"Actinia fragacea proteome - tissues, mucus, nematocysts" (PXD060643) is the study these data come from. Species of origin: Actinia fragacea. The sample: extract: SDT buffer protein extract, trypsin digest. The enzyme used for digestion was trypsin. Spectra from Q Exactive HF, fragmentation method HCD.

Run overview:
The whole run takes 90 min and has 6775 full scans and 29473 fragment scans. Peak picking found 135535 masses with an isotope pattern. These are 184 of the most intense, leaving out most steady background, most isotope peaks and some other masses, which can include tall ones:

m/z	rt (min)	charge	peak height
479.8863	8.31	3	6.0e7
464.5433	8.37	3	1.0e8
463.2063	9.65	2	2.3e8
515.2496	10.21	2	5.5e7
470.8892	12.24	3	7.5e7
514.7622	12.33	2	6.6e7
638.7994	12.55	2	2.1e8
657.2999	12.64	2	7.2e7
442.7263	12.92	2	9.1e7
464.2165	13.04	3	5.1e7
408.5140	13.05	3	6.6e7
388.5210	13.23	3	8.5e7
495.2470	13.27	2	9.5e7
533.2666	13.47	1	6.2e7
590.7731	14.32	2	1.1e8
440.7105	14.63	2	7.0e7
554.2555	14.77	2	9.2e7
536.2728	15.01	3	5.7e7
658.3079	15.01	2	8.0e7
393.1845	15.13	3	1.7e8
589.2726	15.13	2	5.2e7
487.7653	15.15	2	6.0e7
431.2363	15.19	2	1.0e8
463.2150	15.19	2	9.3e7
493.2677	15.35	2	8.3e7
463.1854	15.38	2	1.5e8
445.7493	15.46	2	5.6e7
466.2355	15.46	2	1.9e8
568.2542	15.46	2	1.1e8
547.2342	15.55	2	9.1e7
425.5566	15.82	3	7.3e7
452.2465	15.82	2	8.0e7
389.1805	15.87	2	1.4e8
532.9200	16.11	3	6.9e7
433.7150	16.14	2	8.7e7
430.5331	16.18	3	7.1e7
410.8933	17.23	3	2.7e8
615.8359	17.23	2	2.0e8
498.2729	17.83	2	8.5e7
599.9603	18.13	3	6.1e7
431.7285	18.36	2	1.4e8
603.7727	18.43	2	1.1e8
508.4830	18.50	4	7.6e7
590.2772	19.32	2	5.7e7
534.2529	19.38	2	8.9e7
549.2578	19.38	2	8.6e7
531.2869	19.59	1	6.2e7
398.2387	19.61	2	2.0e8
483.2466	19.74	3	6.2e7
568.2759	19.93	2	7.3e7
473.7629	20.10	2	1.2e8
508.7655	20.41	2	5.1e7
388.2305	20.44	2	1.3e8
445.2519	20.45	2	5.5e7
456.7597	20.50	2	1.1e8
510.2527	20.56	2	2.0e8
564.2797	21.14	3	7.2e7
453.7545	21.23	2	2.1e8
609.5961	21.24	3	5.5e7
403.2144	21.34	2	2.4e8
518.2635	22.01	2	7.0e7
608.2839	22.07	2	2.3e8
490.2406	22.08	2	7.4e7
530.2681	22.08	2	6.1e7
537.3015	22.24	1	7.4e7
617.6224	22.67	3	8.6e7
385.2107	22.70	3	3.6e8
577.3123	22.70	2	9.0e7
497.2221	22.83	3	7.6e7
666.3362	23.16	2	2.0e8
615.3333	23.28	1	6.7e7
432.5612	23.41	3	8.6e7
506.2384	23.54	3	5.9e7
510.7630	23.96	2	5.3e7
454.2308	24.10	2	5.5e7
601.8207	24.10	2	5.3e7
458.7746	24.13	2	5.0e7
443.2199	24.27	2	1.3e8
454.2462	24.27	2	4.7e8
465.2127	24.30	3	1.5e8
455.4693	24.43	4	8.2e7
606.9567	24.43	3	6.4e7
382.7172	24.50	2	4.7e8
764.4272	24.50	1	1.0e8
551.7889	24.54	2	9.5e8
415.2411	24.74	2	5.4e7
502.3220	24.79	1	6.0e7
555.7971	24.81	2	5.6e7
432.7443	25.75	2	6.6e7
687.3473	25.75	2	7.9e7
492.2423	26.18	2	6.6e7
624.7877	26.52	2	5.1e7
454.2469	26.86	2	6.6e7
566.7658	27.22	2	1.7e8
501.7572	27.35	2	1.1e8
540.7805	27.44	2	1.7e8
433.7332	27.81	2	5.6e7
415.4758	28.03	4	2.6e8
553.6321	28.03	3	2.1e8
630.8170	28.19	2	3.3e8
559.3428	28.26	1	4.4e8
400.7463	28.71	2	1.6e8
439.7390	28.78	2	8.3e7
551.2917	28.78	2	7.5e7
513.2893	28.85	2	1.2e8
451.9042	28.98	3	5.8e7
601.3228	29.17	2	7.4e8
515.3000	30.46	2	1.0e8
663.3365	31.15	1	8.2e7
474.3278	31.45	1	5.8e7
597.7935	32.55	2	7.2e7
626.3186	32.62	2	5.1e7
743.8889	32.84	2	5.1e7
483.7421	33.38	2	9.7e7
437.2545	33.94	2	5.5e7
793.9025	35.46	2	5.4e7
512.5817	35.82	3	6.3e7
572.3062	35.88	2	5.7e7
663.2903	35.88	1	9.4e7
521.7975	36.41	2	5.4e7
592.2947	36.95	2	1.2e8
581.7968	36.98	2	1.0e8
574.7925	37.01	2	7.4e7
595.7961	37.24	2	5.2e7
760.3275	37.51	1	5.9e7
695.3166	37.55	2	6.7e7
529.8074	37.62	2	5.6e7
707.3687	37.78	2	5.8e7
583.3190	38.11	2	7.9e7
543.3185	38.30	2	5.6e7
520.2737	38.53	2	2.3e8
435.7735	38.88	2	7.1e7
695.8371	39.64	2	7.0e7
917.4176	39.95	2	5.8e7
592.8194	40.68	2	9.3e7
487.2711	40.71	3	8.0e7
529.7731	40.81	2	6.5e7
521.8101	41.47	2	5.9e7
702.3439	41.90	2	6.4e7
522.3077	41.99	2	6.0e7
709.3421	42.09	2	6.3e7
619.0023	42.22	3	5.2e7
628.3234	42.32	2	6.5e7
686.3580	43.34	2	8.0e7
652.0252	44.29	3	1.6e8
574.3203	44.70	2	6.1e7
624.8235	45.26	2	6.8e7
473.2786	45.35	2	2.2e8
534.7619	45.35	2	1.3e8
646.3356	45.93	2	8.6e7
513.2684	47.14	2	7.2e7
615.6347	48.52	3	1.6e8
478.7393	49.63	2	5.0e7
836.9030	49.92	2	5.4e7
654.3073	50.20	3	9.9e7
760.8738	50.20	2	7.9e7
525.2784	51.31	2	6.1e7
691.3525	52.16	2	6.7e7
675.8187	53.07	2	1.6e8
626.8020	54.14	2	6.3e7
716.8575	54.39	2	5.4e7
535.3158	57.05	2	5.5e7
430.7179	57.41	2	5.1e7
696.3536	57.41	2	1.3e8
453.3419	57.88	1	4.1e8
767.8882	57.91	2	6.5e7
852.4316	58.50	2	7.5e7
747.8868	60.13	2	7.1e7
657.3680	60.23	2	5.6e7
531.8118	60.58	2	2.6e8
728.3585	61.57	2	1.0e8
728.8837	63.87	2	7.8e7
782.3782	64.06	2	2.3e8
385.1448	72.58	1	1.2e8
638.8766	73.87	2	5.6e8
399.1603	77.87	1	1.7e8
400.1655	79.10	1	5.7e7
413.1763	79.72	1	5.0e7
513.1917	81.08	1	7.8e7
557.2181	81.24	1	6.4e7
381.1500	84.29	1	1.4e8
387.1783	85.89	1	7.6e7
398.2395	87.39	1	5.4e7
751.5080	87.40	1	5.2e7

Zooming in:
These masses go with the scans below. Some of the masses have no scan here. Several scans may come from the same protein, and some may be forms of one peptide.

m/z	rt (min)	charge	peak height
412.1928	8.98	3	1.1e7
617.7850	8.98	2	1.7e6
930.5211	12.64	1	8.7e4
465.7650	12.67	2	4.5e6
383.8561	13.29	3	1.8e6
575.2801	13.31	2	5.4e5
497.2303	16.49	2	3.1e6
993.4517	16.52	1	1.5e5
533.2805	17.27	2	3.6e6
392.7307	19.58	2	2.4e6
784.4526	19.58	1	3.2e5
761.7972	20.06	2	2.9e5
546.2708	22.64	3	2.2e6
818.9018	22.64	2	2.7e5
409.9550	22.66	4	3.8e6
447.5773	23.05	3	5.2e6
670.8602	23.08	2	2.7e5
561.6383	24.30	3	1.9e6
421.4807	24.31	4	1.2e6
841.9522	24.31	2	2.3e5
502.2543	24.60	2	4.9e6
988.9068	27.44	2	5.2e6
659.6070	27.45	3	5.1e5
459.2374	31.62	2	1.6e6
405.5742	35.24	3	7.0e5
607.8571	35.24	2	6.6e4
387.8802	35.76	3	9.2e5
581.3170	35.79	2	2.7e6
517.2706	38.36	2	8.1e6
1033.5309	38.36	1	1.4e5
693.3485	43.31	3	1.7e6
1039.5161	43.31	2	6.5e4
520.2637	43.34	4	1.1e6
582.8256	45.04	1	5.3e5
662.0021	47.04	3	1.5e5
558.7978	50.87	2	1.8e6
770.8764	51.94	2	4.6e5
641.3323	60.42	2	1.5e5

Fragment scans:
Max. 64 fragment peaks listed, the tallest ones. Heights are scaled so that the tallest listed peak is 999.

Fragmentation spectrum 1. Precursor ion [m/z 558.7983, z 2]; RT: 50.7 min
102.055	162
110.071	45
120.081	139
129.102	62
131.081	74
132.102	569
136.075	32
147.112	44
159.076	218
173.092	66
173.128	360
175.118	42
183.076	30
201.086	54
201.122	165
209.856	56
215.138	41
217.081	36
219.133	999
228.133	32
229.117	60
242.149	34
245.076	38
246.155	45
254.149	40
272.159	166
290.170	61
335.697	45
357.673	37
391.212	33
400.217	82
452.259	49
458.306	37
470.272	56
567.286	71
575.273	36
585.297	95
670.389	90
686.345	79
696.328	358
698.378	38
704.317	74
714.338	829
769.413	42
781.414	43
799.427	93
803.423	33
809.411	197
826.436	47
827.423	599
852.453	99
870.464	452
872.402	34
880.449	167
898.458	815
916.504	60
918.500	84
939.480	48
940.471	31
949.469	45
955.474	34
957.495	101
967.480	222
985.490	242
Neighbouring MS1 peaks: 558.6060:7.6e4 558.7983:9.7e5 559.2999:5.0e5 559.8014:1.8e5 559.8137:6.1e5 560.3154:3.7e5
Candidate sequences:
1. EALRDEIASL: 99%
Protein: Major antigen-like (LOC116302485, A0A6P8ILG1, Actinia tenebrosa)
Annotated peaks:
- a1, 102.055
- internal-AS-CO, 131.081
- y1, 132.102
- internal-AS, 159.076
- a2, 173.092
- b2-H2O, 183.076
- b2, 201.086
- y2-H2O, 201.122
- internal-DE-CO, 217.081
- y2, 219.133
- internal-DE, 245.076
- y3-H2O, 272.159
- y3, 290.170
- b6 2+, 357.673
- b4-H2O, 452.259
- b4, 470.272
- b5-H2O, 567.286
- b5, 585.297
- a6, 686.345
- b6-H2O, 696.328
- b6, 714.338
- a7, 799.427
- y7, 803.423
- b7-H2O, 809.411
- b7, 827.423
- a8, 870.464
- b8-H2O, 880.449
- b8, 898.458
- y8, 916.504
- a9, 957.495
- b9-H2O, 967.480
- b9, 985.490

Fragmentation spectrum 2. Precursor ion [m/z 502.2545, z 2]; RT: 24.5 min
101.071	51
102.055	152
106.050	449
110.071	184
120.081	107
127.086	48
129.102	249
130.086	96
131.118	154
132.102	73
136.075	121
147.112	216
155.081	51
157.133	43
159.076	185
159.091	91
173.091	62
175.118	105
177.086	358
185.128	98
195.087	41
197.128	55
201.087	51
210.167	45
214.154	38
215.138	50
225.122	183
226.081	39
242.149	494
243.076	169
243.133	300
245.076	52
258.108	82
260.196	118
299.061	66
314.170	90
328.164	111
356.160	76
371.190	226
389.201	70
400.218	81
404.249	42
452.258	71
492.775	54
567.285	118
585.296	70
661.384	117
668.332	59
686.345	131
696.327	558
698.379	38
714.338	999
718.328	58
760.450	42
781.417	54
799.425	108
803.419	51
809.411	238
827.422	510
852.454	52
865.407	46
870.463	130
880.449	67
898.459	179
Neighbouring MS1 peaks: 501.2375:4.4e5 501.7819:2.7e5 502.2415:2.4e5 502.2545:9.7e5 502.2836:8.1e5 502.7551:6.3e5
Compared with scan 1, the neutral mass is about 113.09 Da lighter. The peaks in common include that scan's b2, b5, b6, b7 and b8. Shifted by that mass: that scan's y2 to 106.050 (y1 here), y3 to 177.086 (y2 here), y8 to 803.419 (y7 here).
Candidate sequences:
1. EALRDEIAS: 99%
Protein: Major antigen-like (LOC116302485, A0A6P8ILG1, Actinia tenebrosa)
Annotated peaks:
- a1, 102.055
- y1, 106.050
- internal-AL-CO, 157.133
- y2-H2O, 159.076
- a2, 173.091
- y2, 177.086
- internal-AL, 185.128
- b2, 201.087
- internal-EI-CO, 215.138
- internal-EI-H2O, 225.122
- internal-EI, 243.133
- internal-DE, 245.076
- b3, 314.170
- b4-H2O, 452.258
- b5-H2O, 567.285
- b5, 585.296
- a6, 686.345
- b6-H2O, 696.327
- b6, 714.338
- a7, 799.425
- y7, 803.419
- b7-H2O, 809.411
- b7, 827.422
- a8, 870.463
- b8-H2O, 880.449
- b8, 898.459

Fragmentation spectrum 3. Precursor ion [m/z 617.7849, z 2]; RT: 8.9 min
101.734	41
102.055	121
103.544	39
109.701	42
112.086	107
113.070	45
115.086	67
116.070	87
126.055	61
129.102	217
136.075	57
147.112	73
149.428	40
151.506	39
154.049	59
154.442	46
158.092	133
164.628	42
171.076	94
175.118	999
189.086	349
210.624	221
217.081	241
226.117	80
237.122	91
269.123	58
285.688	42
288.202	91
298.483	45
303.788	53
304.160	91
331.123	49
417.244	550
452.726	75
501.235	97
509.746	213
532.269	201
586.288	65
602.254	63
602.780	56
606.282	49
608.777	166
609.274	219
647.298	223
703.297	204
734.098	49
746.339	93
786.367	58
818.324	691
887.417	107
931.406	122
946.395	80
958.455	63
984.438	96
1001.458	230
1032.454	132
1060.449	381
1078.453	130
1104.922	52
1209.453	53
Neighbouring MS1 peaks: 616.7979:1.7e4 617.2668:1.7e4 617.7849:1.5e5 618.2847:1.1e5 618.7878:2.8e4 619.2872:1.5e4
Candidate sequences:
1. SENTRDDLER: 99%
Protein: Major antigen-like (LOC116302485, A0A6P8ILG1, Actinia tenebrosa)
Annotated peaks:
- Imm-E, 102.055
- Imm-R-NH3, 112.086
- y1-NH3, 158.092
- y1, 175.118
- a2, 189.086
- b2, 217.081
- y2, 304.160
- b3, 331.123
- y3, 417.244
- y7 2+, 452.726
- y8-NH3 2+, 501.235
- y8 2+, 509.746
- y4, 532.269
- prec-H2O 2+, 608.777
- prec-NH3 2+, 609.274
- y5, 647.298
- b6, 703.297
- y6-NH3, 786.367
- b7, 818.324
- y7-NH3, 887.417
- b8, 931.406
- y8-NH3, 1001.458
- a9, 1032.454
- b9, 1060.449

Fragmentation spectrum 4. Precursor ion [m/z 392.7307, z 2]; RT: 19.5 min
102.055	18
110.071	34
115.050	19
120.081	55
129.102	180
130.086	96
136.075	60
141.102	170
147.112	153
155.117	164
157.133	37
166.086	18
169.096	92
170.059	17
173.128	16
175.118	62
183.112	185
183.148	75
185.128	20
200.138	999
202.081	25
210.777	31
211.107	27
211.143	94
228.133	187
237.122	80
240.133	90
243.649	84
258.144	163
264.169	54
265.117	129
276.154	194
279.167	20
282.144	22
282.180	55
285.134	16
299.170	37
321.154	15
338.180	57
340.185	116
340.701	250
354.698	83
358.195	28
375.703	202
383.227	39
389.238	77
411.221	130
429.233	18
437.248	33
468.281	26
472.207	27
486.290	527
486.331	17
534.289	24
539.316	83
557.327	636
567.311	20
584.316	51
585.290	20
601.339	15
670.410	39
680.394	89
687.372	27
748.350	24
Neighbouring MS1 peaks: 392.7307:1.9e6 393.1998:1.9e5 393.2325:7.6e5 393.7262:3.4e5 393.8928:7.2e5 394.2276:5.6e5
Candidate sequences:
1. NIAPLEK: 99%
Protein: Major antigen-like (LOC116302485, A0A6P8ILG1, Actinia tenebrosa)
Annotated peaks:
- Imm-E, 102.055
- y1-H2O, 129.102
- y1-NH3, 130.086
- internal-AP-CO, 141.102
- y1, 147.112
- internal-IA-CO, 157.133
- internal-AP, 169.096
- internal-PL-CO, 183.148
- internal-IA, 185.128
- a2, 200.138
- b2-NH3, 211.107
- internal-PL, 211.143
- b2, 228.133
- y4 2+, 243.649
- y2-H2O, 258.144
- y2, 276.154
- y5 2+, 279.167
- b3-NH3, 282.144
- internal-IAP, 282.180
- b3, 299.170
- internal-PLE, 340.185
- y3, 389.238
- internal-APLE, 411.221
- y4-H2O, 468.281
- y4, 486.290
- y5-H2O, 539.316
- y5, 557.327
- y6, 670.410

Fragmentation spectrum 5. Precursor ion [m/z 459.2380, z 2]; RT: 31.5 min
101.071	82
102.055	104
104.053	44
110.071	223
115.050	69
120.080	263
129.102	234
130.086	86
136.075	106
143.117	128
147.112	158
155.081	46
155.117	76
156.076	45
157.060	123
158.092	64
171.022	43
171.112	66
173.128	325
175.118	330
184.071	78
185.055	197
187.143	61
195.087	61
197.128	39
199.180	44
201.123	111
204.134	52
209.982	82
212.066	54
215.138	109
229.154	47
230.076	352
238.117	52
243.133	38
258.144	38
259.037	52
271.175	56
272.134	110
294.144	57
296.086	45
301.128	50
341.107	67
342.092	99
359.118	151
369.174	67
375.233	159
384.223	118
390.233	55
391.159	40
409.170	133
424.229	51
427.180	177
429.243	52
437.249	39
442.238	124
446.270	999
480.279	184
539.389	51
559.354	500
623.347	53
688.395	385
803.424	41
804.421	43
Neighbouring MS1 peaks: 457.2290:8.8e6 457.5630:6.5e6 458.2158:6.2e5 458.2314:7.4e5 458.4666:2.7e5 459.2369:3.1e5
Candidate sequences:
1. NN[Deamidated]EIASLR: 85%
2. N[Deamidated]NEIASLR: 10%
The doubt is over which residue is modified.
Protein: Major antigen-like (LOC116302485, A0A6P8ILG1, Actinia tenebrosa)
Annotated peaks, taking the likeliest candidate:
- Imm-E, 102.055
- y1-NH3, 158.092
- internal-SL-CO, 173.128
- y1, 175.118
- internal-SL, 201.123
- b2-H2O, 212.066
- internal-EI-CO, 215.138
- b2, 230.076
- internal-EI, 243.133
- y2-NH3, 271.175
- b3-H2O, 341.107
- b3-NH3, 342.092
- b3, 359.118
- y3, 375.233
- y4-NH3, 429.243
- y4, 446.270
- y5, 559.354
- y6, 688.395
- y7, 803.424

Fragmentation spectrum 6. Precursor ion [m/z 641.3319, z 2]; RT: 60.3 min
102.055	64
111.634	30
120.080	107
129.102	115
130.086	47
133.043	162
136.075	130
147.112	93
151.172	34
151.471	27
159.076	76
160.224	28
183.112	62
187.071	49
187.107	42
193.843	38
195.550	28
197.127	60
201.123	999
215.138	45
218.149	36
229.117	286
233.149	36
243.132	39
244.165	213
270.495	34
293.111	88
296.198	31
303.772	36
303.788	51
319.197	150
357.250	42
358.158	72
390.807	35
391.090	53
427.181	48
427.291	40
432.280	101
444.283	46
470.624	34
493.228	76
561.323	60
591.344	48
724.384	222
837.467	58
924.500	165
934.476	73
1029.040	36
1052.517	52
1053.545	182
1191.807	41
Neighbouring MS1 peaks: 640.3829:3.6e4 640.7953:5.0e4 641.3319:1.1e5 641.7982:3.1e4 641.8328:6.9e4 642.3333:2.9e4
Candidate sequences:
1. DLESLYEITAK: 99%
Protein: Major antigen-like (LOC116302485, A0A6P8ILG1, Actinia tenebrosa)
Annotated peaks:
- Imm-E, 102.055
- y1-H2O, 129.102
- y1-NH3, 130.086
- Imm-Y, 136.075
- y1, 147.112
- internal-IT-H2O, 197.127
- a2, 201.123
- internal-IT, 215.138
- y2, 218.149
- b2, 229.117
- internal-LE, 243.132
- internal-YE, 293.111
- y3, 319.197
- b3, 358.158
- b4-H2O, 427.181
- y4, 432.280
- internal-ESLY, 493.228
- y5, 561.323
- y6, 724.384
- y7, 837.467
- y8, 924.500
- y9, 1053.545

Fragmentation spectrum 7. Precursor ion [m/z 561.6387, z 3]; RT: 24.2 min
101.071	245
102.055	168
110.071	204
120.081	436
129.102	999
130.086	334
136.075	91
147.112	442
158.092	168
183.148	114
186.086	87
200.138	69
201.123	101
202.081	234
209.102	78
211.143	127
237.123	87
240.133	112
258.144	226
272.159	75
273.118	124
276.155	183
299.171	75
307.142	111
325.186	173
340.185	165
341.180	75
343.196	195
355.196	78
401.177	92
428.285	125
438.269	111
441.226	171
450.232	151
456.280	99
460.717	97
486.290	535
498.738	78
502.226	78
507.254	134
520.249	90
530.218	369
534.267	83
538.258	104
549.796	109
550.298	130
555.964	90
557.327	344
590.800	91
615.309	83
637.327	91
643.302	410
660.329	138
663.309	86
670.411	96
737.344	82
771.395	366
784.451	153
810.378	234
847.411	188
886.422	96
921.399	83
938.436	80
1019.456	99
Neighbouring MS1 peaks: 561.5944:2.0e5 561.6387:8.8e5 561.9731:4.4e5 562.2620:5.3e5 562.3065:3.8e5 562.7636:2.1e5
Relative to scan 4, the neutral mass is about 898.45 Da heavier. The peaks in common include scan 4's y1, y2, y4, y5 and y6.
Candidate sequences:
1. ERDELKQNIAPLEK: 99%
Protein: Major antigen-like (LOC116302485, A0A6P8ILG1, Actinia tenebrosa)
Annotated peaks:
- Imm-Q, 101.071
- a1, 102.055
- y1-H2O, 129.102
- y1-NH3, 130.086
- y1, 147.112
- internal-PL-CO, 183.148
- internal-PL, 211.143
- y2-H2O, 258.144
- y2, 276.155
- internal-NIA, 299.171
- internal-PLE, 340.185
- b3, 401.177
- b7-H2O 2+, 441.226
- b7 2+, 450.232
- y4, 486.290
- b8-NH3 2+, 498.738
- a4, 502.226
- b8 2+, 507.254
- b4, 530.218
- prec-NH3 3+, 555.964
- y5, 557.327
- b10-NH3 2+, 590.800
- a5, 615.309
- b5, 643.302
- y6, 670.411
- b6, 771.395
- y7, 784.451

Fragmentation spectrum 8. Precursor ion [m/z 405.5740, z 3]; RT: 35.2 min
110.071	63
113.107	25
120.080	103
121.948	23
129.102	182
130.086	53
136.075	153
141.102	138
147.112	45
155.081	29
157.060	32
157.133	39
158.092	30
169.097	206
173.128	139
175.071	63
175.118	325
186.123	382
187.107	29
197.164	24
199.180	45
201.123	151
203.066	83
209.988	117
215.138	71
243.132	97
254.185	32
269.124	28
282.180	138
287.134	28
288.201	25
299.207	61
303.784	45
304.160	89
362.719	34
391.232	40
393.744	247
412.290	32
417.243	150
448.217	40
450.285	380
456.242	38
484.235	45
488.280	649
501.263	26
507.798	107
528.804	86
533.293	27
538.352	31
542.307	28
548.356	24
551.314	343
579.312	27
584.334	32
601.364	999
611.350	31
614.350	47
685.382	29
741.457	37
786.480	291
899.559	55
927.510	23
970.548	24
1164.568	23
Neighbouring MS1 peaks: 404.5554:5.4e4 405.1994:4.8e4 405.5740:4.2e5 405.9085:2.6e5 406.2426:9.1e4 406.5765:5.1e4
Candidate sequences:
1. ISDLK[Carbamidomethyl]IALER: 90%
Protein: Major antigen-like (LOC116302485, A0A6P8ILG1, Actinia tenebrosa)
Annotated peaks:
- y1-NH3, 158.092
- a2, 173.128
- internal-SD-CO, 175.071
- y1, 175.118
- b2, 201.123
- internal-SD, 203.066
- internal-LE-CO, 215.138
- internal-LE, 243.132
- y2-NH3, 287.134
- internal-LK[Carbamidomethyl], 299.207
- y2, 304.160
- y6 2+, 393.744
- internal-LK[Carbamidomethyl]I, 412.290
- y3, 417.243
- y7 2+, 450.285
- y4, 488.280
- internal-SDLK[Carbamidomethyl], 501.263
- y8 2+, 507.798
- y9-H2O 2+, 542.307
- y9 2+, 551.314
- y5-NH3, 584.334
- y5, 601.364
- b5, 614.350
- y6, 786.480
- y7, 899.559

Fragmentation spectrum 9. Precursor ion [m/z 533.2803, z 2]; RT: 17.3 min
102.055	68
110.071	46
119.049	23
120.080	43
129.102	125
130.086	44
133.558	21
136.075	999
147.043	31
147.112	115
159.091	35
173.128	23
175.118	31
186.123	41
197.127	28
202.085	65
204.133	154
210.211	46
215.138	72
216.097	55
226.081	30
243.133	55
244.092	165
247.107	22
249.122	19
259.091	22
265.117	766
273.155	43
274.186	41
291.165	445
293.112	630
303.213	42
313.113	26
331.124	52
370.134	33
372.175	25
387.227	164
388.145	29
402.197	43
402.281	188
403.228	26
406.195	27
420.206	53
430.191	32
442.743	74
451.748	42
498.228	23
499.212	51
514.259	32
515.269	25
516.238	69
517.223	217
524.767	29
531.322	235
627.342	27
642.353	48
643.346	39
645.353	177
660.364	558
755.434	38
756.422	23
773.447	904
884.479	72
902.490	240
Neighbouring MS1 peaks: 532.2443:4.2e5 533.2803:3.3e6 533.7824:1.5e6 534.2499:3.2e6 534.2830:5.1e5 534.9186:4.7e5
Candidate sequences:
1. YEIEEVRK: 99%
Protein: Major antigen-like (LOC116302485, A0A6P8ILG1, Actinia tenebrosa)
Annotated peaks:
- Imm-E, 102.055
- y1-H2O, 129.102
- y1-NH3, 130.086
- Imm-Y, 136.075
- y1, 147.112
- internal-EI-CO, 215.138
- internal-EI, 243.133
- internal-EE, 259.091
- a2, 265.117
- b2, 293.112
- y2, 303.213
- internal-EIE, 372.175
- y6 2+, 387.227
- y3, 402.281
- b3, 406.195
- y7-H2O 2+, 442.743
- y7 2+, 451.748
- internal-EEVR, 514.259
- b4-H2O, 517.223
- prec-NH3 2+, 524.767
- y4, 531.322
- y5-H2O, 642.353
- y5, 660.364
- y6-H2O, 755.434
- y6-NH3, 756.422
- y6, 773.447
- y7-H2O, 884.479
- y7, 902.490

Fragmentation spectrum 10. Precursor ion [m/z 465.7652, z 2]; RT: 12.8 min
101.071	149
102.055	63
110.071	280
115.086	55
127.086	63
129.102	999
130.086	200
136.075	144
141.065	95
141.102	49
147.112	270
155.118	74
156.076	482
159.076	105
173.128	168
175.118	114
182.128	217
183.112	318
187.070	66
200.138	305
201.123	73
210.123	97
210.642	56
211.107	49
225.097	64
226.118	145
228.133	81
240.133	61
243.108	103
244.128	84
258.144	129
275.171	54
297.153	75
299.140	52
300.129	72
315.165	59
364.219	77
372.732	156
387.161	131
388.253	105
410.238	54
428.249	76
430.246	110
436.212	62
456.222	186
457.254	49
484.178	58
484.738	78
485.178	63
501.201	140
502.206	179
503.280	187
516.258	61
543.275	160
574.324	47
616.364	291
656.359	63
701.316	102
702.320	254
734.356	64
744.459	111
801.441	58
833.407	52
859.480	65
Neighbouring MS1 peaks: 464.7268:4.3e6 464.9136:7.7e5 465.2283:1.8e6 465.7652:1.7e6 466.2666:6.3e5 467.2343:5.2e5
Candidate sequences:
1. ADKLDLQK: 99%
Protein: Major antigen-like (LOC116302485, A0A6P8ILG1, Actinia tenebrosa)
Annotated peaks:
- Imm-Q, 101.071
- y1-H2O, 129.102
- y1-NH3, 130.086
- y1, 147.112
- a2, 159.076
- b2, 187.070
- y2-NH3, 258.144
- y2, 275.171
- b3-H2O, 297.153
- b3, 315.165
- y6-NH3 2+, 364.219
- y6 2+, 372.732
- y3, 388.253
- b4-H2O, 410.238
- b4, 428.249
- y7 2+, 430.246
- prec-NH3 2+, 457.254
- y4, 503.280
- b5, 543.275
- y5, 616.364
- b6, 656.359
- y6, 744.459
- y7, 859.480

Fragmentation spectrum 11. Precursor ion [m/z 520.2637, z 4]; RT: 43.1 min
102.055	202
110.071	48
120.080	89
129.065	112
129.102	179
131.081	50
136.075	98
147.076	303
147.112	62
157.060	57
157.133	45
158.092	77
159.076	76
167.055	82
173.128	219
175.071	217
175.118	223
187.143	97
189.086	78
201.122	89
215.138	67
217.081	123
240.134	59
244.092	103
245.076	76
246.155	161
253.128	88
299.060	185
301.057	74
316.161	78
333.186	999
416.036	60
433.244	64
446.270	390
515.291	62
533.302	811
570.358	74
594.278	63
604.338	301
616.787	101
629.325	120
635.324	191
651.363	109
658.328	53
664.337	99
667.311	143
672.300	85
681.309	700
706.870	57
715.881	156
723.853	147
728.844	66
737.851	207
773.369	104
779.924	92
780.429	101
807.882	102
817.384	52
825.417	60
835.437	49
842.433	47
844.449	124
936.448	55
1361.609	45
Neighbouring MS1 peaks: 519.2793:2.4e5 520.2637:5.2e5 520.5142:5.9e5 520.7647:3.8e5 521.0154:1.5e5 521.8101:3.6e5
Candidate sequences:
1. SSSEEKEALRDEIASLSAR: 99%
Protein: Major antigen-like (LOC116302485, A0A6P8ILG1, Actinia tenebrosa)
Annotated peaks:
- Imm-E, 102.055
- internal-AS-CO, 131.081
- a2, 147.076
- b2-H2O, 157.060
- y1-NH3, 158.092
- internal-AS, 159.076
- internal-SL-CO, 173.128
- b2, 175.071
- y1, 175.118
- internal-SE-CO, 189.086
- internal-SL, 201.122
- internal-SE, 217.081
- b3-H2O, 244.092
- internal-DE, 245.076
- y2, 246.155
- y3-NH3, 316.161
- y3, 333.186
- y4, 446.270
- y5-H2O, 515.291
- y5, 533.302
- y6, 604.338
- b11 2+, 616.787
- y12 2+, 651.363
- y18 3+, 664.337
- b12-H2O 2+, 672.300
- b12 2+, 681.309
- y13-H2O 2+, 706.870
- y13 2+, 715.881
- b13-H2O 2+, 728.844
- b13 2+, 737.851
- b14 2+, 773.369
- y14 2+, 779.924
- y14 2+ isotope, 780.429
- b15-H2O 2+, 807.882
- y15-H2O 2+, 835.437
- y15 2+, 844.449
- b12, 1361.609

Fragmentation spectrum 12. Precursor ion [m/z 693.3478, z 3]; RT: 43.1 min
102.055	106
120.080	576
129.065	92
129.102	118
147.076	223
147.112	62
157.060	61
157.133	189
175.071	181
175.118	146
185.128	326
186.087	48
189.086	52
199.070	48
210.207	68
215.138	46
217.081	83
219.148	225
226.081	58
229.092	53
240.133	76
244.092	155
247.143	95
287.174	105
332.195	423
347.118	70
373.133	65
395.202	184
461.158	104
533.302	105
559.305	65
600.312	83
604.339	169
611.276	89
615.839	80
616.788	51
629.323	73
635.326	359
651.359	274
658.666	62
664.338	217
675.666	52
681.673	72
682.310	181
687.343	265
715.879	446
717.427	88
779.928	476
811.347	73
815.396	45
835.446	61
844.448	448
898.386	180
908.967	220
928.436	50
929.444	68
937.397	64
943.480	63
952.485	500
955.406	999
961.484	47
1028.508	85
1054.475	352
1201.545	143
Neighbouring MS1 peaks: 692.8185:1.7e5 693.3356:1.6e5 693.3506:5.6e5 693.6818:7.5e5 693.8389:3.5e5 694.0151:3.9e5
Same neutral mass as scan 11, at another charge and at about the same time. Shared peaks include scan 11's y1, y5, y6, y12 2+, y13 2+, y14 2+, y15 2+ and y18 3+.
Candidate sequences:
1. SSSEEKEALRDEIASLSAR: 99%
Protein: Major antigen-like (LOC116302485, A0A6P8ILG1, Actinia tenebrosa)
Annotated peaks:
- Imm-E, 102.055
- a2, 147.076
- b2-H2O, 157.060
- b2, 175.071
- y1, 175.118
- b3-H2O, 244.092
- b4-H2O, 373.133
- y5, 533.302
- y6, 604.339
- y11 2+, 615.839
- b11 2+, 616.788
- y17 3+, 635.326
- y12 2+, 651.359
- y18 3+, 664.338
- prec-H2O 3+, 687.343
- y13 2+, 715.879
- y7, 717.427
- y14 2+, 779.928
- y15-H2O 2+, 835.446
- y15 2+, 844.448
- y16 2+, 908.967
- y9-H2O, 943.480
- y17 2+, 952.485
- y9, 961.484

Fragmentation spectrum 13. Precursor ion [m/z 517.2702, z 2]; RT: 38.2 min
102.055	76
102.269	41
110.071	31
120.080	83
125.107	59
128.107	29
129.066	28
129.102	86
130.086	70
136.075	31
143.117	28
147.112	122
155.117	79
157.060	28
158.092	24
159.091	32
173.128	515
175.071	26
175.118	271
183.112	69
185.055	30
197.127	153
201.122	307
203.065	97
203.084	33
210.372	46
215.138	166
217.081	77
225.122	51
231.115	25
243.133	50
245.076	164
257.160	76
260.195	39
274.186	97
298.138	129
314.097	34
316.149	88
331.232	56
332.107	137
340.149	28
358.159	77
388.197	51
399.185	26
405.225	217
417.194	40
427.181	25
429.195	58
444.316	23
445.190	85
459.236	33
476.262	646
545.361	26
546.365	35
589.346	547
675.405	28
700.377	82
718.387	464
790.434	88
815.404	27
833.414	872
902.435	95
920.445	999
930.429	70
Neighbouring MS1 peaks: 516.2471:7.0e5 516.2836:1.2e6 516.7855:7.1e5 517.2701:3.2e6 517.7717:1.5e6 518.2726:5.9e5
Candidate sequences:
1. LSDELAMVR: 99%
Protein: Major antigen-like (LOC116302485, A0A6P8ILG1, Actinia tenebrosa)
Annotated peaks:
- Imm-E, 102.055
- y1-NH3, 158.092
- a2, 173.128
- internal-SD-CO, 175.071
- y1, 175.118
- b2-H2O, 183.112
- internal-SD-H2O, 185.055
- b2, 201.122
- internal-SD, 203.065
- internal-AM, 203.084
- internal-EL-CO, 215.138
- internal-DE-CO, 217.081
- internal-EL-H2O, 225.122
- internal-MV, 231.115
- internal-EL, 243.133
- internal-DE, 245.076
- y2-NH3, 257.160
- y2, 274.186
- b3-H2O, 298.138
- internal-SDE-H2O, 314.097
- b3, 316.149
- internal-SDE, 332.107
- internal-DEL-H2O, 340.149
- internal-DEL, 358.159
- y3-NH3, 388.197
- y3, 405.225
- a4, 417.194
- b4-H2O, 427.181
- internal-DELA, 429.195
- b4, 445.190
- y4-NH3, 459.236
- y4, 476.262
- y5, 589.346
- y6-H2O, 700.377
- y6, 718.387
- y7-H2O, 815.404
- y7, 833.414
- y8-H2O, 902.435
- y8, 920.445

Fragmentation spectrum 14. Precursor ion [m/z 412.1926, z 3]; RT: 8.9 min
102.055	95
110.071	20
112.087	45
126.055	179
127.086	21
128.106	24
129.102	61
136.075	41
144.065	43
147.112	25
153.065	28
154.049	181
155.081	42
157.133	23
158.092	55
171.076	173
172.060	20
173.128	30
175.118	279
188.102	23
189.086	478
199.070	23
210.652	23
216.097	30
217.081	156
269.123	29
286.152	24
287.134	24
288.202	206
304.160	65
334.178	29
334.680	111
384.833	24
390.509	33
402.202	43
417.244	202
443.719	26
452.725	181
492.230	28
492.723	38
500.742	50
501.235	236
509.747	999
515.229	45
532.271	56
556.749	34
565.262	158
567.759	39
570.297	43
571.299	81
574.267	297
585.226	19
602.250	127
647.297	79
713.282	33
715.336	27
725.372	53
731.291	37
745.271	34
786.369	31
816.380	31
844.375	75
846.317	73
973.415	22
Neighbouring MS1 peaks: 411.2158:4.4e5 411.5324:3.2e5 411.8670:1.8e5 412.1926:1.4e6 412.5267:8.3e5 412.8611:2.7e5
Same neutral mass as scan 3, in a different charge state and at about the same time. Recurring here: that scan's b2, y1, y2, y3, y4, y5, y7 2+ and y8 2+.
Candidate sequences:
1. SENTRDDLER: 99%
Protein: Major antigen-like (LOC116302485, A0A6P8ILG1, Actinia tenebrosa)
Annotated peaks:
- Imm-E, 102.055
- Imm-R-NH3, 112.087
- y1-NH3, 158.092
- y1, 175.118
- internal-NT-CO, 188.102
- a2, 189.086
- b2-H2O, 199.070
- internal-NT, 216.097
- b2, 217.081
- y2-H2O, 286.152
- y2-NH3, 287.134
- y2, 304.160
- y6 2+, 402.202
- y3, 417.244
- y7-H2O 2+, 443.719
- y7 2+, 452.725
- y8-H2O 2+, 500.742
- y8-NH3 2+, 501.235
- y8 2+, 509.747
- y4, 532.271
- y9-H2O 2+, 565.262
- y9 2+, 574.267
- y5, 647.297
- y6-NH3, 786.369

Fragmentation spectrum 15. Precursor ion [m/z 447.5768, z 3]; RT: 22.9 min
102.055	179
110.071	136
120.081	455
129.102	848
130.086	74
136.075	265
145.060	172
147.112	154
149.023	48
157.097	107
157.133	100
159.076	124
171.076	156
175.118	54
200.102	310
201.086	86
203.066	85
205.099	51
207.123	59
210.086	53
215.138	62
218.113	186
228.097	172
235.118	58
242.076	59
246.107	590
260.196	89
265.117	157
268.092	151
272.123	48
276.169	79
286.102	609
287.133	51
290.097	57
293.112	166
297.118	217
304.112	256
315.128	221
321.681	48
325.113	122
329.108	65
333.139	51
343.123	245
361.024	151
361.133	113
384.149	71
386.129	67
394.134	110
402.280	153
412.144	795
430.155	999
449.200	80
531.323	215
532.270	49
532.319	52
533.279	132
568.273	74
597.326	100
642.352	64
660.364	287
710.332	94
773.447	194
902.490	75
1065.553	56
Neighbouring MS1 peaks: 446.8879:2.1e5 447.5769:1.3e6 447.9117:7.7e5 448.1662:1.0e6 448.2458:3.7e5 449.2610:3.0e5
Against scan 9, this peptide measures about 275.16 Da heavier. Recurring here: that scan's y1, y3, y4, y5, y6 and y7. Shifted by that mass: that scan's b2 to 568.273 (b4 here).
Candidate sequences:
1. FKYEIEEVRK: 99%
Protein: Major antigen-like (LOC116302485, A0A6P8ILG1, Actinia tenebrosa)
Annotated peaks:
- Imm-E, 102.055
- Imm-F, 120.081
- y1-H2O, 129.102
- y1-NH3, 130.086
- Imm-Y, 136.075
- y1, 147.112
- b2, 276.169
- y5-H2O 2+, 321.681
- y3, 402.280
- y4, 531.323
- y8 2+, 533.279
- b4, 568.273
- y9 2+, 597.326
- y5-H2O, 642.352
- y5, 660.364
- y6, 773.447
- y7, 902.490
- y8, 1065.553

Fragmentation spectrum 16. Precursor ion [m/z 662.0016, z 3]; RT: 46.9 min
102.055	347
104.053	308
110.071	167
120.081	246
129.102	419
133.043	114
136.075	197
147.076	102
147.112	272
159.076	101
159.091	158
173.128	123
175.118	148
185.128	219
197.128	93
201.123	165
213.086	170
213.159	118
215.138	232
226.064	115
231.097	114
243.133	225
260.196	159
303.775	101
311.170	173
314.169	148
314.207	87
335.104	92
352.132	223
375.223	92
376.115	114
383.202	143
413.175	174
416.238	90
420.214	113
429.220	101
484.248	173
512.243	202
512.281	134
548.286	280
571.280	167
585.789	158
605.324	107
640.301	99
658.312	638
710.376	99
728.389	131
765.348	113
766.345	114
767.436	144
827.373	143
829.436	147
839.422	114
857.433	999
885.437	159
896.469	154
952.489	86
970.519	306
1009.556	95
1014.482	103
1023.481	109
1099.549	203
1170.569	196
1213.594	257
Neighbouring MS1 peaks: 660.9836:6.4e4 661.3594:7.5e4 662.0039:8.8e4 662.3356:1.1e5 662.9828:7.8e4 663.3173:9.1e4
Candidate sequences:
1. VRELETEIENISSTHVQ: 99%
Protein: Major antigen-like (LOC116302485, A0A6P8ILG1, Actinia tenebrosa)
Annotated peaks:
- Imm-E, 102.055
- Imm-H, 110.071
- y1, 147.076
- y3, 383.202
- internal-SSTH, 413.175
- b7-H2O 2+, 420.214
- b7 2+, 429.220
- y4, 484.248
- y5, 571.280
- y6-H2O, 640.301
- y6, 658.312
- b6-H2O, 710.376
- b6, 728.389
- a7, 829.436
- b7-H2O, 839.422
- b7, 857.433
- y8, 885.437
- b8, 970.519
- y9, 1014.482
- b9, 1099.549
- b10, 1213.594

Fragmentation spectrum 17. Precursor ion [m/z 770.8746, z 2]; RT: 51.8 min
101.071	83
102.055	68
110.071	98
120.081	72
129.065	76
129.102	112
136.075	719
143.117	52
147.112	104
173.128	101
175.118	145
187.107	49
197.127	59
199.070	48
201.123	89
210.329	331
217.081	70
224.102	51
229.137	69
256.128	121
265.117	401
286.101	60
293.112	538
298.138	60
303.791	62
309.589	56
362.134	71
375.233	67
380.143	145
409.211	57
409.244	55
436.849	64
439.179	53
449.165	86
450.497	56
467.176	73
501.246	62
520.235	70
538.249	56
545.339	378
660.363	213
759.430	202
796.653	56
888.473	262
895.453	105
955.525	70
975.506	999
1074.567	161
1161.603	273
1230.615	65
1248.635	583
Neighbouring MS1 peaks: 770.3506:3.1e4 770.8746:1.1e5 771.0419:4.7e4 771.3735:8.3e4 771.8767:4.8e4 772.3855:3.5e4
Candidate sequences:
1. YESSVSEVDGLLSR: 99%
Protein: Major antigen-like (LOC116302485, A0A6P8ILG1, Actinia tenebrosa)
Annotated peaks:
- Imm-E, 102.055
- Imm-Y, 136.075
- internal-LS-CO, 173.128
- y1, 175.118
- internal-SV, 187.107
- internal-ES-H2O, 199.070
- internal-LS, 201.123
- internal-ES, 217.081
- a2, 265.117
- b2, 293.112
- b3-H2O, 362.134
- y3, 375.233
- b3, 380.143
- a4, 439.179
- b4-H2O, 449.165
- b4, 467.176
- y5, 545.339
- y6, 660.363
- y7, 759.430
- y8, 888.473
- y9, 975.506
- y10, 1074.567
- y11, 1161.603
- y12-H2O, 1230.615
- y12, 1248.635

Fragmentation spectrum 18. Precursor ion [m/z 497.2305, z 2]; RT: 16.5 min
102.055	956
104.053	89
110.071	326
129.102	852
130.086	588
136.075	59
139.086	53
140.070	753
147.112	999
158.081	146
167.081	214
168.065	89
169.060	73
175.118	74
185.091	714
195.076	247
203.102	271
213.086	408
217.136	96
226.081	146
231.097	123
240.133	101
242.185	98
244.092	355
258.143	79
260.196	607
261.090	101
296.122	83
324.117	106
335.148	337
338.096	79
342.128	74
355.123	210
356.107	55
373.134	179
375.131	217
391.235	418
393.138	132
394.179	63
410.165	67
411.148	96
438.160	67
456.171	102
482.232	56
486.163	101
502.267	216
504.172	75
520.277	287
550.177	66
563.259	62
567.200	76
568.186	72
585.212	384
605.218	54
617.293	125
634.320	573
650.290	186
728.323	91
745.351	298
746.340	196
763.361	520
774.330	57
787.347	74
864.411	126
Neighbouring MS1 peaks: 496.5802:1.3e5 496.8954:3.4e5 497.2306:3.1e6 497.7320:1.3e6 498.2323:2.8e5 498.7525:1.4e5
Candidate sequences:
1. ETENEMLK: 99%
Protein: Major antigen-like (LOC116302485, A0A6P8ILG1, Actinia tenebrosa)
Annotated peaks:
- a1, 102.055
- Imm-M, 104.053
- y1-H2O, 129.102
- y1-NH3, 130.086
- y1, 147.112
- a2, 203.102
- b2-H2O, 213.086
- internal-EN-H2O, 226.081
- b2, 231.097
- y2-H2O, 242.185
- internal-EN, 244.092
- y2, 260.196
- internal-EM, 261.090
- b3-H2O, 342.128
- internal-ENE-H2O, 355.123
- internal-ENE, 373.134
- internal-NEM, 375.131
- y3, 391.235
- b4-H2O, 456.171
- y4-H2O, 502.267
- internal-ENEM, 504.172
- y4, 520.277
- b5-H2O, 585.212
- y5-NH3, 617.293
- y5, 634.320
- y6-H2O, 745.351
- y6-NH3, 746.340
- y6, 763.361
- y7, 864.411

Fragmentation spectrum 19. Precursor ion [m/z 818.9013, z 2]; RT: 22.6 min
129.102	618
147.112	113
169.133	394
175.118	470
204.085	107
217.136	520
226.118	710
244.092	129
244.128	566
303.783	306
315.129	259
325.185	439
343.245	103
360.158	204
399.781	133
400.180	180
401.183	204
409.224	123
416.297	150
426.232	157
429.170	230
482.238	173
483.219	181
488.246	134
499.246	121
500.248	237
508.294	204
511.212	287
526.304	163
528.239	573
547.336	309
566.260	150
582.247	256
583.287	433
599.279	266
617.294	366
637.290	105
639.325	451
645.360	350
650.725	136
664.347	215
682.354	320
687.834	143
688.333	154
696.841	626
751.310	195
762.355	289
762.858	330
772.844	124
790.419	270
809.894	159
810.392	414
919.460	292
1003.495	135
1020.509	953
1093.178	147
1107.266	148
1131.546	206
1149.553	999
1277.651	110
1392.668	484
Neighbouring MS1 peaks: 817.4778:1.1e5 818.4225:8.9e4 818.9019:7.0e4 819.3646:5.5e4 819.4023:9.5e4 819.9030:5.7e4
Candidate sequences:
1. LMDKETENEMLKR: 99%
Protein: Major antigen-like (LOC116302485, A0A6P8ILG1, Actinia tenebrosa)
Annotated peaks:
- y1, 175.118
- a2, 217.136
- internal-EN, 244.092
- internal-DK, 244.128
- b3, 360.158
- y3, 416.297
- b4, 488.246
- y4, 547.336
- b5-H2O, 599.279
- b5, 617.294
- y10 2+, 639.325
- y11-H2O 2+, 687.834
- y11-NH3 2+, 688.333
- y11 2+, 696.841
- y12 2+, 762.355
- y12 2+ isotope, 762.858
- y6, 790.419
- prec-H2O 2+, 809.894
- prec-NH3 2+, 810.392
- y7, 919.460
- y8-NH3, 1003.495
- y8, 1020.509
- y9-H2O, 1131.546
- y9, 1149.553
- y10, 1277.651
- y11, 1392.668

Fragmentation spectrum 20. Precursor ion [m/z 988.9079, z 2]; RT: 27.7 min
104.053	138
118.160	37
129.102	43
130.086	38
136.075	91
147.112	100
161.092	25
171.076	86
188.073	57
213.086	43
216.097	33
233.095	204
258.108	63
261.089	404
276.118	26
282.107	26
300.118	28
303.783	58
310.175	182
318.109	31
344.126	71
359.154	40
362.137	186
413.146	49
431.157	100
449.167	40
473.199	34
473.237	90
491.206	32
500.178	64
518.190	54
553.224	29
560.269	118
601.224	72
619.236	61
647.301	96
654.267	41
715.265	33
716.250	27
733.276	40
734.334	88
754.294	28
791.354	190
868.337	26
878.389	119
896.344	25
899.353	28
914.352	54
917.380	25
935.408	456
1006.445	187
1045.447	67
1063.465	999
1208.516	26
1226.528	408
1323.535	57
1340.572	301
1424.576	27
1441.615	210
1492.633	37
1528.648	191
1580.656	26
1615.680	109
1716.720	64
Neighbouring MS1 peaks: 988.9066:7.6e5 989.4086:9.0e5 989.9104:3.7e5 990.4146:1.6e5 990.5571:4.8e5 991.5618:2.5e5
Candidate sequences:
1. METSSTNYGAGSGSSSYYK: 99%
Protein: Major antigen-like (LOC116302485, A0A6P8ILG1, Actinia tenebrosa)
Annotated peaks:
- Imm-M, 104.053
- y1-H2O, 129.102
- y1-NH3, 130.086
- Imm-Y, 136.075
- y1, 147.112
- internal-TN, 216.097
- a2, 233.095
- internal-TSS-H2O, 258.108
- b2, 261.089
- internal-TSS, 276.118
- y2, 310.175
- b3-H2O, 344.126
- b3, 362.137
- b4-H2O, 431.157
- b4, 449.167
- y3, 473.237
- b5-H2O, 518.190
- y4, 560.269
- b6-H2O, 619.236
- y5, 647.301
- b7-H2O, 733.276
- y6, 734.334
- y7, 791.354
- y8, 878.389
- b8-H2O, 896.344
- b8, 914.352
- y9, 935.408
- y10, 1006.445
- y11-H2O, 1045.447
- y11, 1063.465
- y12-H2O, 1208.516
- y12, 1226.528
- y13-NH3, 1323.535
- y13, 1340.572
- y14, 1441.615
- y15, 1528.648
- y16, 1615.680
- y17, 1716.720

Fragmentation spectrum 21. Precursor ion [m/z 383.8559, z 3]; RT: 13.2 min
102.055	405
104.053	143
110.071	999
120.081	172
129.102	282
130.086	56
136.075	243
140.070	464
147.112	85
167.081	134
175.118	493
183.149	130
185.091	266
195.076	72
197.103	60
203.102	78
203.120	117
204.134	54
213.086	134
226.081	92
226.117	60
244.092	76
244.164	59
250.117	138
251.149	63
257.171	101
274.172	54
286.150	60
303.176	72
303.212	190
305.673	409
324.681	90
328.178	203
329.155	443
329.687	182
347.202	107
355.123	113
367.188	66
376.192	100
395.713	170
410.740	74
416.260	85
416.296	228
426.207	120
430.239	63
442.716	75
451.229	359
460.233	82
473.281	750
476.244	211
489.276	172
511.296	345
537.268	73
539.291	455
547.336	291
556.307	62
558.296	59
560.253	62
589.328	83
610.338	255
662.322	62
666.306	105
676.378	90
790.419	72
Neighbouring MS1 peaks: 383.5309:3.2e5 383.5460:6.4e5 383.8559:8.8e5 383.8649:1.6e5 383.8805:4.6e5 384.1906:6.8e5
Compared with scan 18, this peptide measures about 156.10 Da heavier. Shifted by that mass: scan 18's y1 to 303.212 (y2 here), y2 to 416.296 (y3 here), y3 to 547.336 (y4 here), y4 to 676.378 (y5 here), y5 to 790.419 (y6 here).
Candidate sequences:
1. ETENEMLKR: 99%
Protein: Major antigen-like (LOC116302485, A0A6P8ILG1, Actinia tenebrosa)
Annotated peaks:
- a1, 102.055
- Imm-M, 104.053
- y1, 175.118
- a2, 203.102
- b2-H2O, 213.086
- y4 2+, 274.172
- y2, 303.212
- y5-H2O 2+, 329.687
- y6 2+, 395.713
- y3, 416.296
- y7-H2O 2+, 451.229
- y7 2+, 460.233
- y4, 547.336
- y5, 676.378
- y6, 790.419
Likely interfering peptide: DGHLHIEATR (3+, m/z 383.53): y3 347.202, y4 476.244, b5 560.253, y5 589.328

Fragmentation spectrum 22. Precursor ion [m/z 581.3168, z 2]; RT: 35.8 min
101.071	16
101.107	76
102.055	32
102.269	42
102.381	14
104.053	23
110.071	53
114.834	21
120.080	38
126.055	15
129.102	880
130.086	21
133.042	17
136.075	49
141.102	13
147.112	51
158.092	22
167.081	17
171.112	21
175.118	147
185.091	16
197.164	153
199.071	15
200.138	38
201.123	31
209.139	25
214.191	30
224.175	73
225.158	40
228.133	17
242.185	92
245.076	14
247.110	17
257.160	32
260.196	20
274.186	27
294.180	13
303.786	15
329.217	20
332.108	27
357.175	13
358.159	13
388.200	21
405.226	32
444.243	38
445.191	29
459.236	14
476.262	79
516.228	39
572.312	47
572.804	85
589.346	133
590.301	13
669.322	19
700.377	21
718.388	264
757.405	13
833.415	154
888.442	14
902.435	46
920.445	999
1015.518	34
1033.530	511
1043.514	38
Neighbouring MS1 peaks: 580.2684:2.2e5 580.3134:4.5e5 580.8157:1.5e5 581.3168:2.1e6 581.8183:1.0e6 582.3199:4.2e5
Against scan 13, the neutral mass is about 128.09 Da heavier. Recurring here: that scan's y1, y2, y3, y4, y5, y6, y7 and y8. Shifted by that mass: scan 13's b2 to 329.217 (b3 here), b3 to 444.243 (b4 here).
Candidate sequences:
1. KLSDELAMVR: 99%
Protein: Major antigen-like (LOC116302485, A0A6P8ILG1, Actinia tenebrosa)
Annotated peaks:
- a1, 101.107
- Imm-E, 102.055
- Imm-M, 104.053
- y1-NH3, 158.092
- y1, 175.118
- internal-LS, 201.123
- a2, 214.191
- b2-H2O, 224.175
- b2-NH3, 225.158
- b2, 242.185
- internal-DE, 245.076
- y2-NH3, 257.160
- y2, 274.186
- b3, 329.217
- internal-SDE, 332.108
- internal-DEL, 358.159
- y3-NH3, 388.200
- y3, 405.226
- b4, 444.243
- internal-LSDE, 445.191
- y4-NH3, 459.236
- y4, 476.262
- prec-H2O 2+, 572.312
- prec-NH3 2+, 572.804
- y5, 589.346
- y6-H2O, 700.377
- y6, 718.388
- b7, 757.405
- y7, 833.415
- b8, 888.442
- y8-H2O, 902.435
- y8, 920.445
- y9-H2O, 1015.518
- y9, 1033.530

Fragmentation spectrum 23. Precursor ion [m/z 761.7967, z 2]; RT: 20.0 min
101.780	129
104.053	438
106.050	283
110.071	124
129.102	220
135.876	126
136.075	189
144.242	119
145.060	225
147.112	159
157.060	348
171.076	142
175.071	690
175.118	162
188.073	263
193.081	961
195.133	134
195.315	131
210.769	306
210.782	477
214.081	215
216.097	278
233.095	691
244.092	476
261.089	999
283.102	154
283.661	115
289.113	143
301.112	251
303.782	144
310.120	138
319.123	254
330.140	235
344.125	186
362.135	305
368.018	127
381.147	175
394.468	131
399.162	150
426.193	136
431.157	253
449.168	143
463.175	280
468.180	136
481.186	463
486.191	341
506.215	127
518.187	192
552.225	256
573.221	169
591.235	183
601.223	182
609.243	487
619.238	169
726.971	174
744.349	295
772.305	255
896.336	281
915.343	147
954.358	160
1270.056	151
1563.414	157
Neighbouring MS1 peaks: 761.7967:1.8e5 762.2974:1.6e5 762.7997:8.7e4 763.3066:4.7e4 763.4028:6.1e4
Compared with scan 20, the neutral mass is about 454.22 Da lighter. Recurring here: that scan's b2, b3 and b4. Moved by the same mass: that scan's y4 to 106.050 (y1 here), y5 to 193.081 (y2 here), y9 to 481.186 (y6 here), y10 to 552.225 (y7 here), y11 to 609.243 (y8 here).
Candidate sequences:
1. METSSTNYGAGSGSSS: 99%
Protein: Major antigen-like (LOC116302485, A0A6P8ILG1, Actinia tenebrosa)
Annotated peaks:
- Imm-M, 104.053
- y1, 106.050
- Imm-Y, 136.075
- internal-GS, 145.060
- y2-H2O, 175.071
- y2, 193.081
- internal-TN, 216.097
- a2, 233.095
- b2, 261.089
- internal-GSGS, 289.113
- y4-H2O, 319.123
- b3-H2O, 344.125
- b3, 362.135
- b4-H2O, 431.157
- b4, 449.168
- y6-H2O, 463.175
- y6, 481.186
- b5-H2O, 518.187
- y7, 552.225
- y8-H2O, 591.235
- y8, 609.243
- b6-H2O, 619.238
- y9, 772.305
- b8-H2O, 896.336
- b9-NH3, 954.358

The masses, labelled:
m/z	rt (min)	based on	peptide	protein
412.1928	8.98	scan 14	SENTRDDLER	Major antigen-like (A0A6P8ILG1)
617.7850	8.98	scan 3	SENTRDDLER	Major antigen-like (A0A6P8ILG1)
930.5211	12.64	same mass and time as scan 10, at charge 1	ADKLDLQK	Major antigen-like (A0A6P8ILG1)
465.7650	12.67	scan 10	ADKLDLQK	Major antigen-like (A0A6P8ILG1)
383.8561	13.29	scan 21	ETENEMLKR	Major antigen-like (A0A6P8ILG1)
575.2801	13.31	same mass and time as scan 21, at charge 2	ETENEMLKR	Major antigen-like (A0A6P8ILG1)
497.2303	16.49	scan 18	ETENEMLK	Major antigen-like (A0A6P8ILG1)
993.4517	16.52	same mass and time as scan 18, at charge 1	ETENEMLK	Major antigen-like (A0A6P8ILG1)
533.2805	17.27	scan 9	YEIEEVRK	Major antigen-like (A0A6P8ILG1)
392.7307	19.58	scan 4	NIAPLEK	Major antigen-like (A0A6P8ILG1)
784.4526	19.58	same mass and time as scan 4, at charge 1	NIAPLEK	Major antigen-like (A0A6P8ILG1)
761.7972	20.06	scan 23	METSSTNYGAGSGSSS	Major antigen-like (A0A6P8ILG1)
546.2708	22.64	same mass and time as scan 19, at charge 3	LMDKETENEMLKR	Major antigen-like (A0A6P8ILG1)
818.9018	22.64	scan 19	LMDKETENEMLKR	Major antigen-like (A0A6P8ILG1)
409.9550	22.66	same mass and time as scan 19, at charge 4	LMDKETENEMLKR	Major antigen-like (A0A6P8ILG1)
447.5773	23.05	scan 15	FKYEIEEVRK	Major antigen-like (A0A6P8ILG1)
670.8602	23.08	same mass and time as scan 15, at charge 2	FKYEIEEVRK	Major antigen-like (A0A6P8ILG1)
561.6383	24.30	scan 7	ERDELKQNIAPLEK	Major antigen-like (A0A6P8ILG1)
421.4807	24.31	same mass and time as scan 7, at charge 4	ERDELKQNIAPLEK	Major antigen-like (A0A6P8ILG1)
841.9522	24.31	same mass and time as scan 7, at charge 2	ERDELKQNIAPLEK	Major antigen-like (A0A6P8ILG1)
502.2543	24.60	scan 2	EALRDEIAS	Major antigen-like (A0A6P8ILG1)
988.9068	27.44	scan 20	METSSTNYGAGSGSSSYYK	Major antigen-like (A0A6P8ILG1)
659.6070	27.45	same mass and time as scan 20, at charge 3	METSSTNYGAGSGSSSYYK	Major antigen-like (A0A6P8ILG1)
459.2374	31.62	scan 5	NN[Deamidated]EIASLR (site uncertain)	Major antigen-like (A0A6P8ILG1)
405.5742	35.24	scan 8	ISDLK[Carbamidomethyl]IALER	Major antigen-like (A0A6P8ILG1)
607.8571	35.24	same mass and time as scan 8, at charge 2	ISDLK[Carbamidomethyl]IALER	Major antigen-like (A0A6P8ILG1)
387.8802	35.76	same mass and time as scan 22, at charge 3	KLSDELAMVR	Major antigen-like (A0A6P8ILG1)
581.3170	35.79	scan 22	KLSDELAMVR	Major antigen-like (A0A6P8ILG1)
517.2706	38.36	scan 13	LSDELAMVR	Major antigen-like (A0A6P8ILG1)
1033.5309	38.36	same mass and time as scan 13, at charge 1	LSDELAMVR	Major antigen-like (A0A6P8ILG1)
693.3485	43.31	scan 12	SSSEEKEALRDEIASLSAR	Major antigen-like (A0A6P8ILG1)
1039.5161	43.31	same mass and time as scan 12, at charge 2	SSSEEKEALRDEIASLSAR	Major antigen-like (A0A6P8ILG1)
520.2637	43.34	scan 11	SSSEEKEALRDEIASLSAR	Major antigen-like (A0A6P8ILG1)
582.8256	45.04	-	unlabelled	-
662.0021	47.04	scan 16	VRELETEIENISSTHVQ	Major antigen-like (A0A6P8ILG1)
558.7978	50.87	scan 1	EALRDEIASL	Major antigen-like (A0A6P8ILG1)
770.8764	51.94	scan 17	YESSVSEVDGLLSR	Major antigen-like (A0A6P8ILG1)
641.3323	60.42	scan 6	DLESLYEITAK	Major antigen-like (A0A6P8ILG1)

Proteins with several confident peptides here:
- Scans 1, 2, 3, 4, 5, 6, 7, 8, 9, 10, 11, 12, 13, 14, 15, 16, 17, 18, 19, 20, 21, 22 and 23: 21 peptides of Major antigen-like (LOC116302485, A0A6P8ILG1, Actinia tenebrosa). These scans cover residues 15-33, 72-81, 117-126, 129-141, 147-162, 206-224, 418-434, 439-452, 462-486 and 488-507 of its 2835 residues.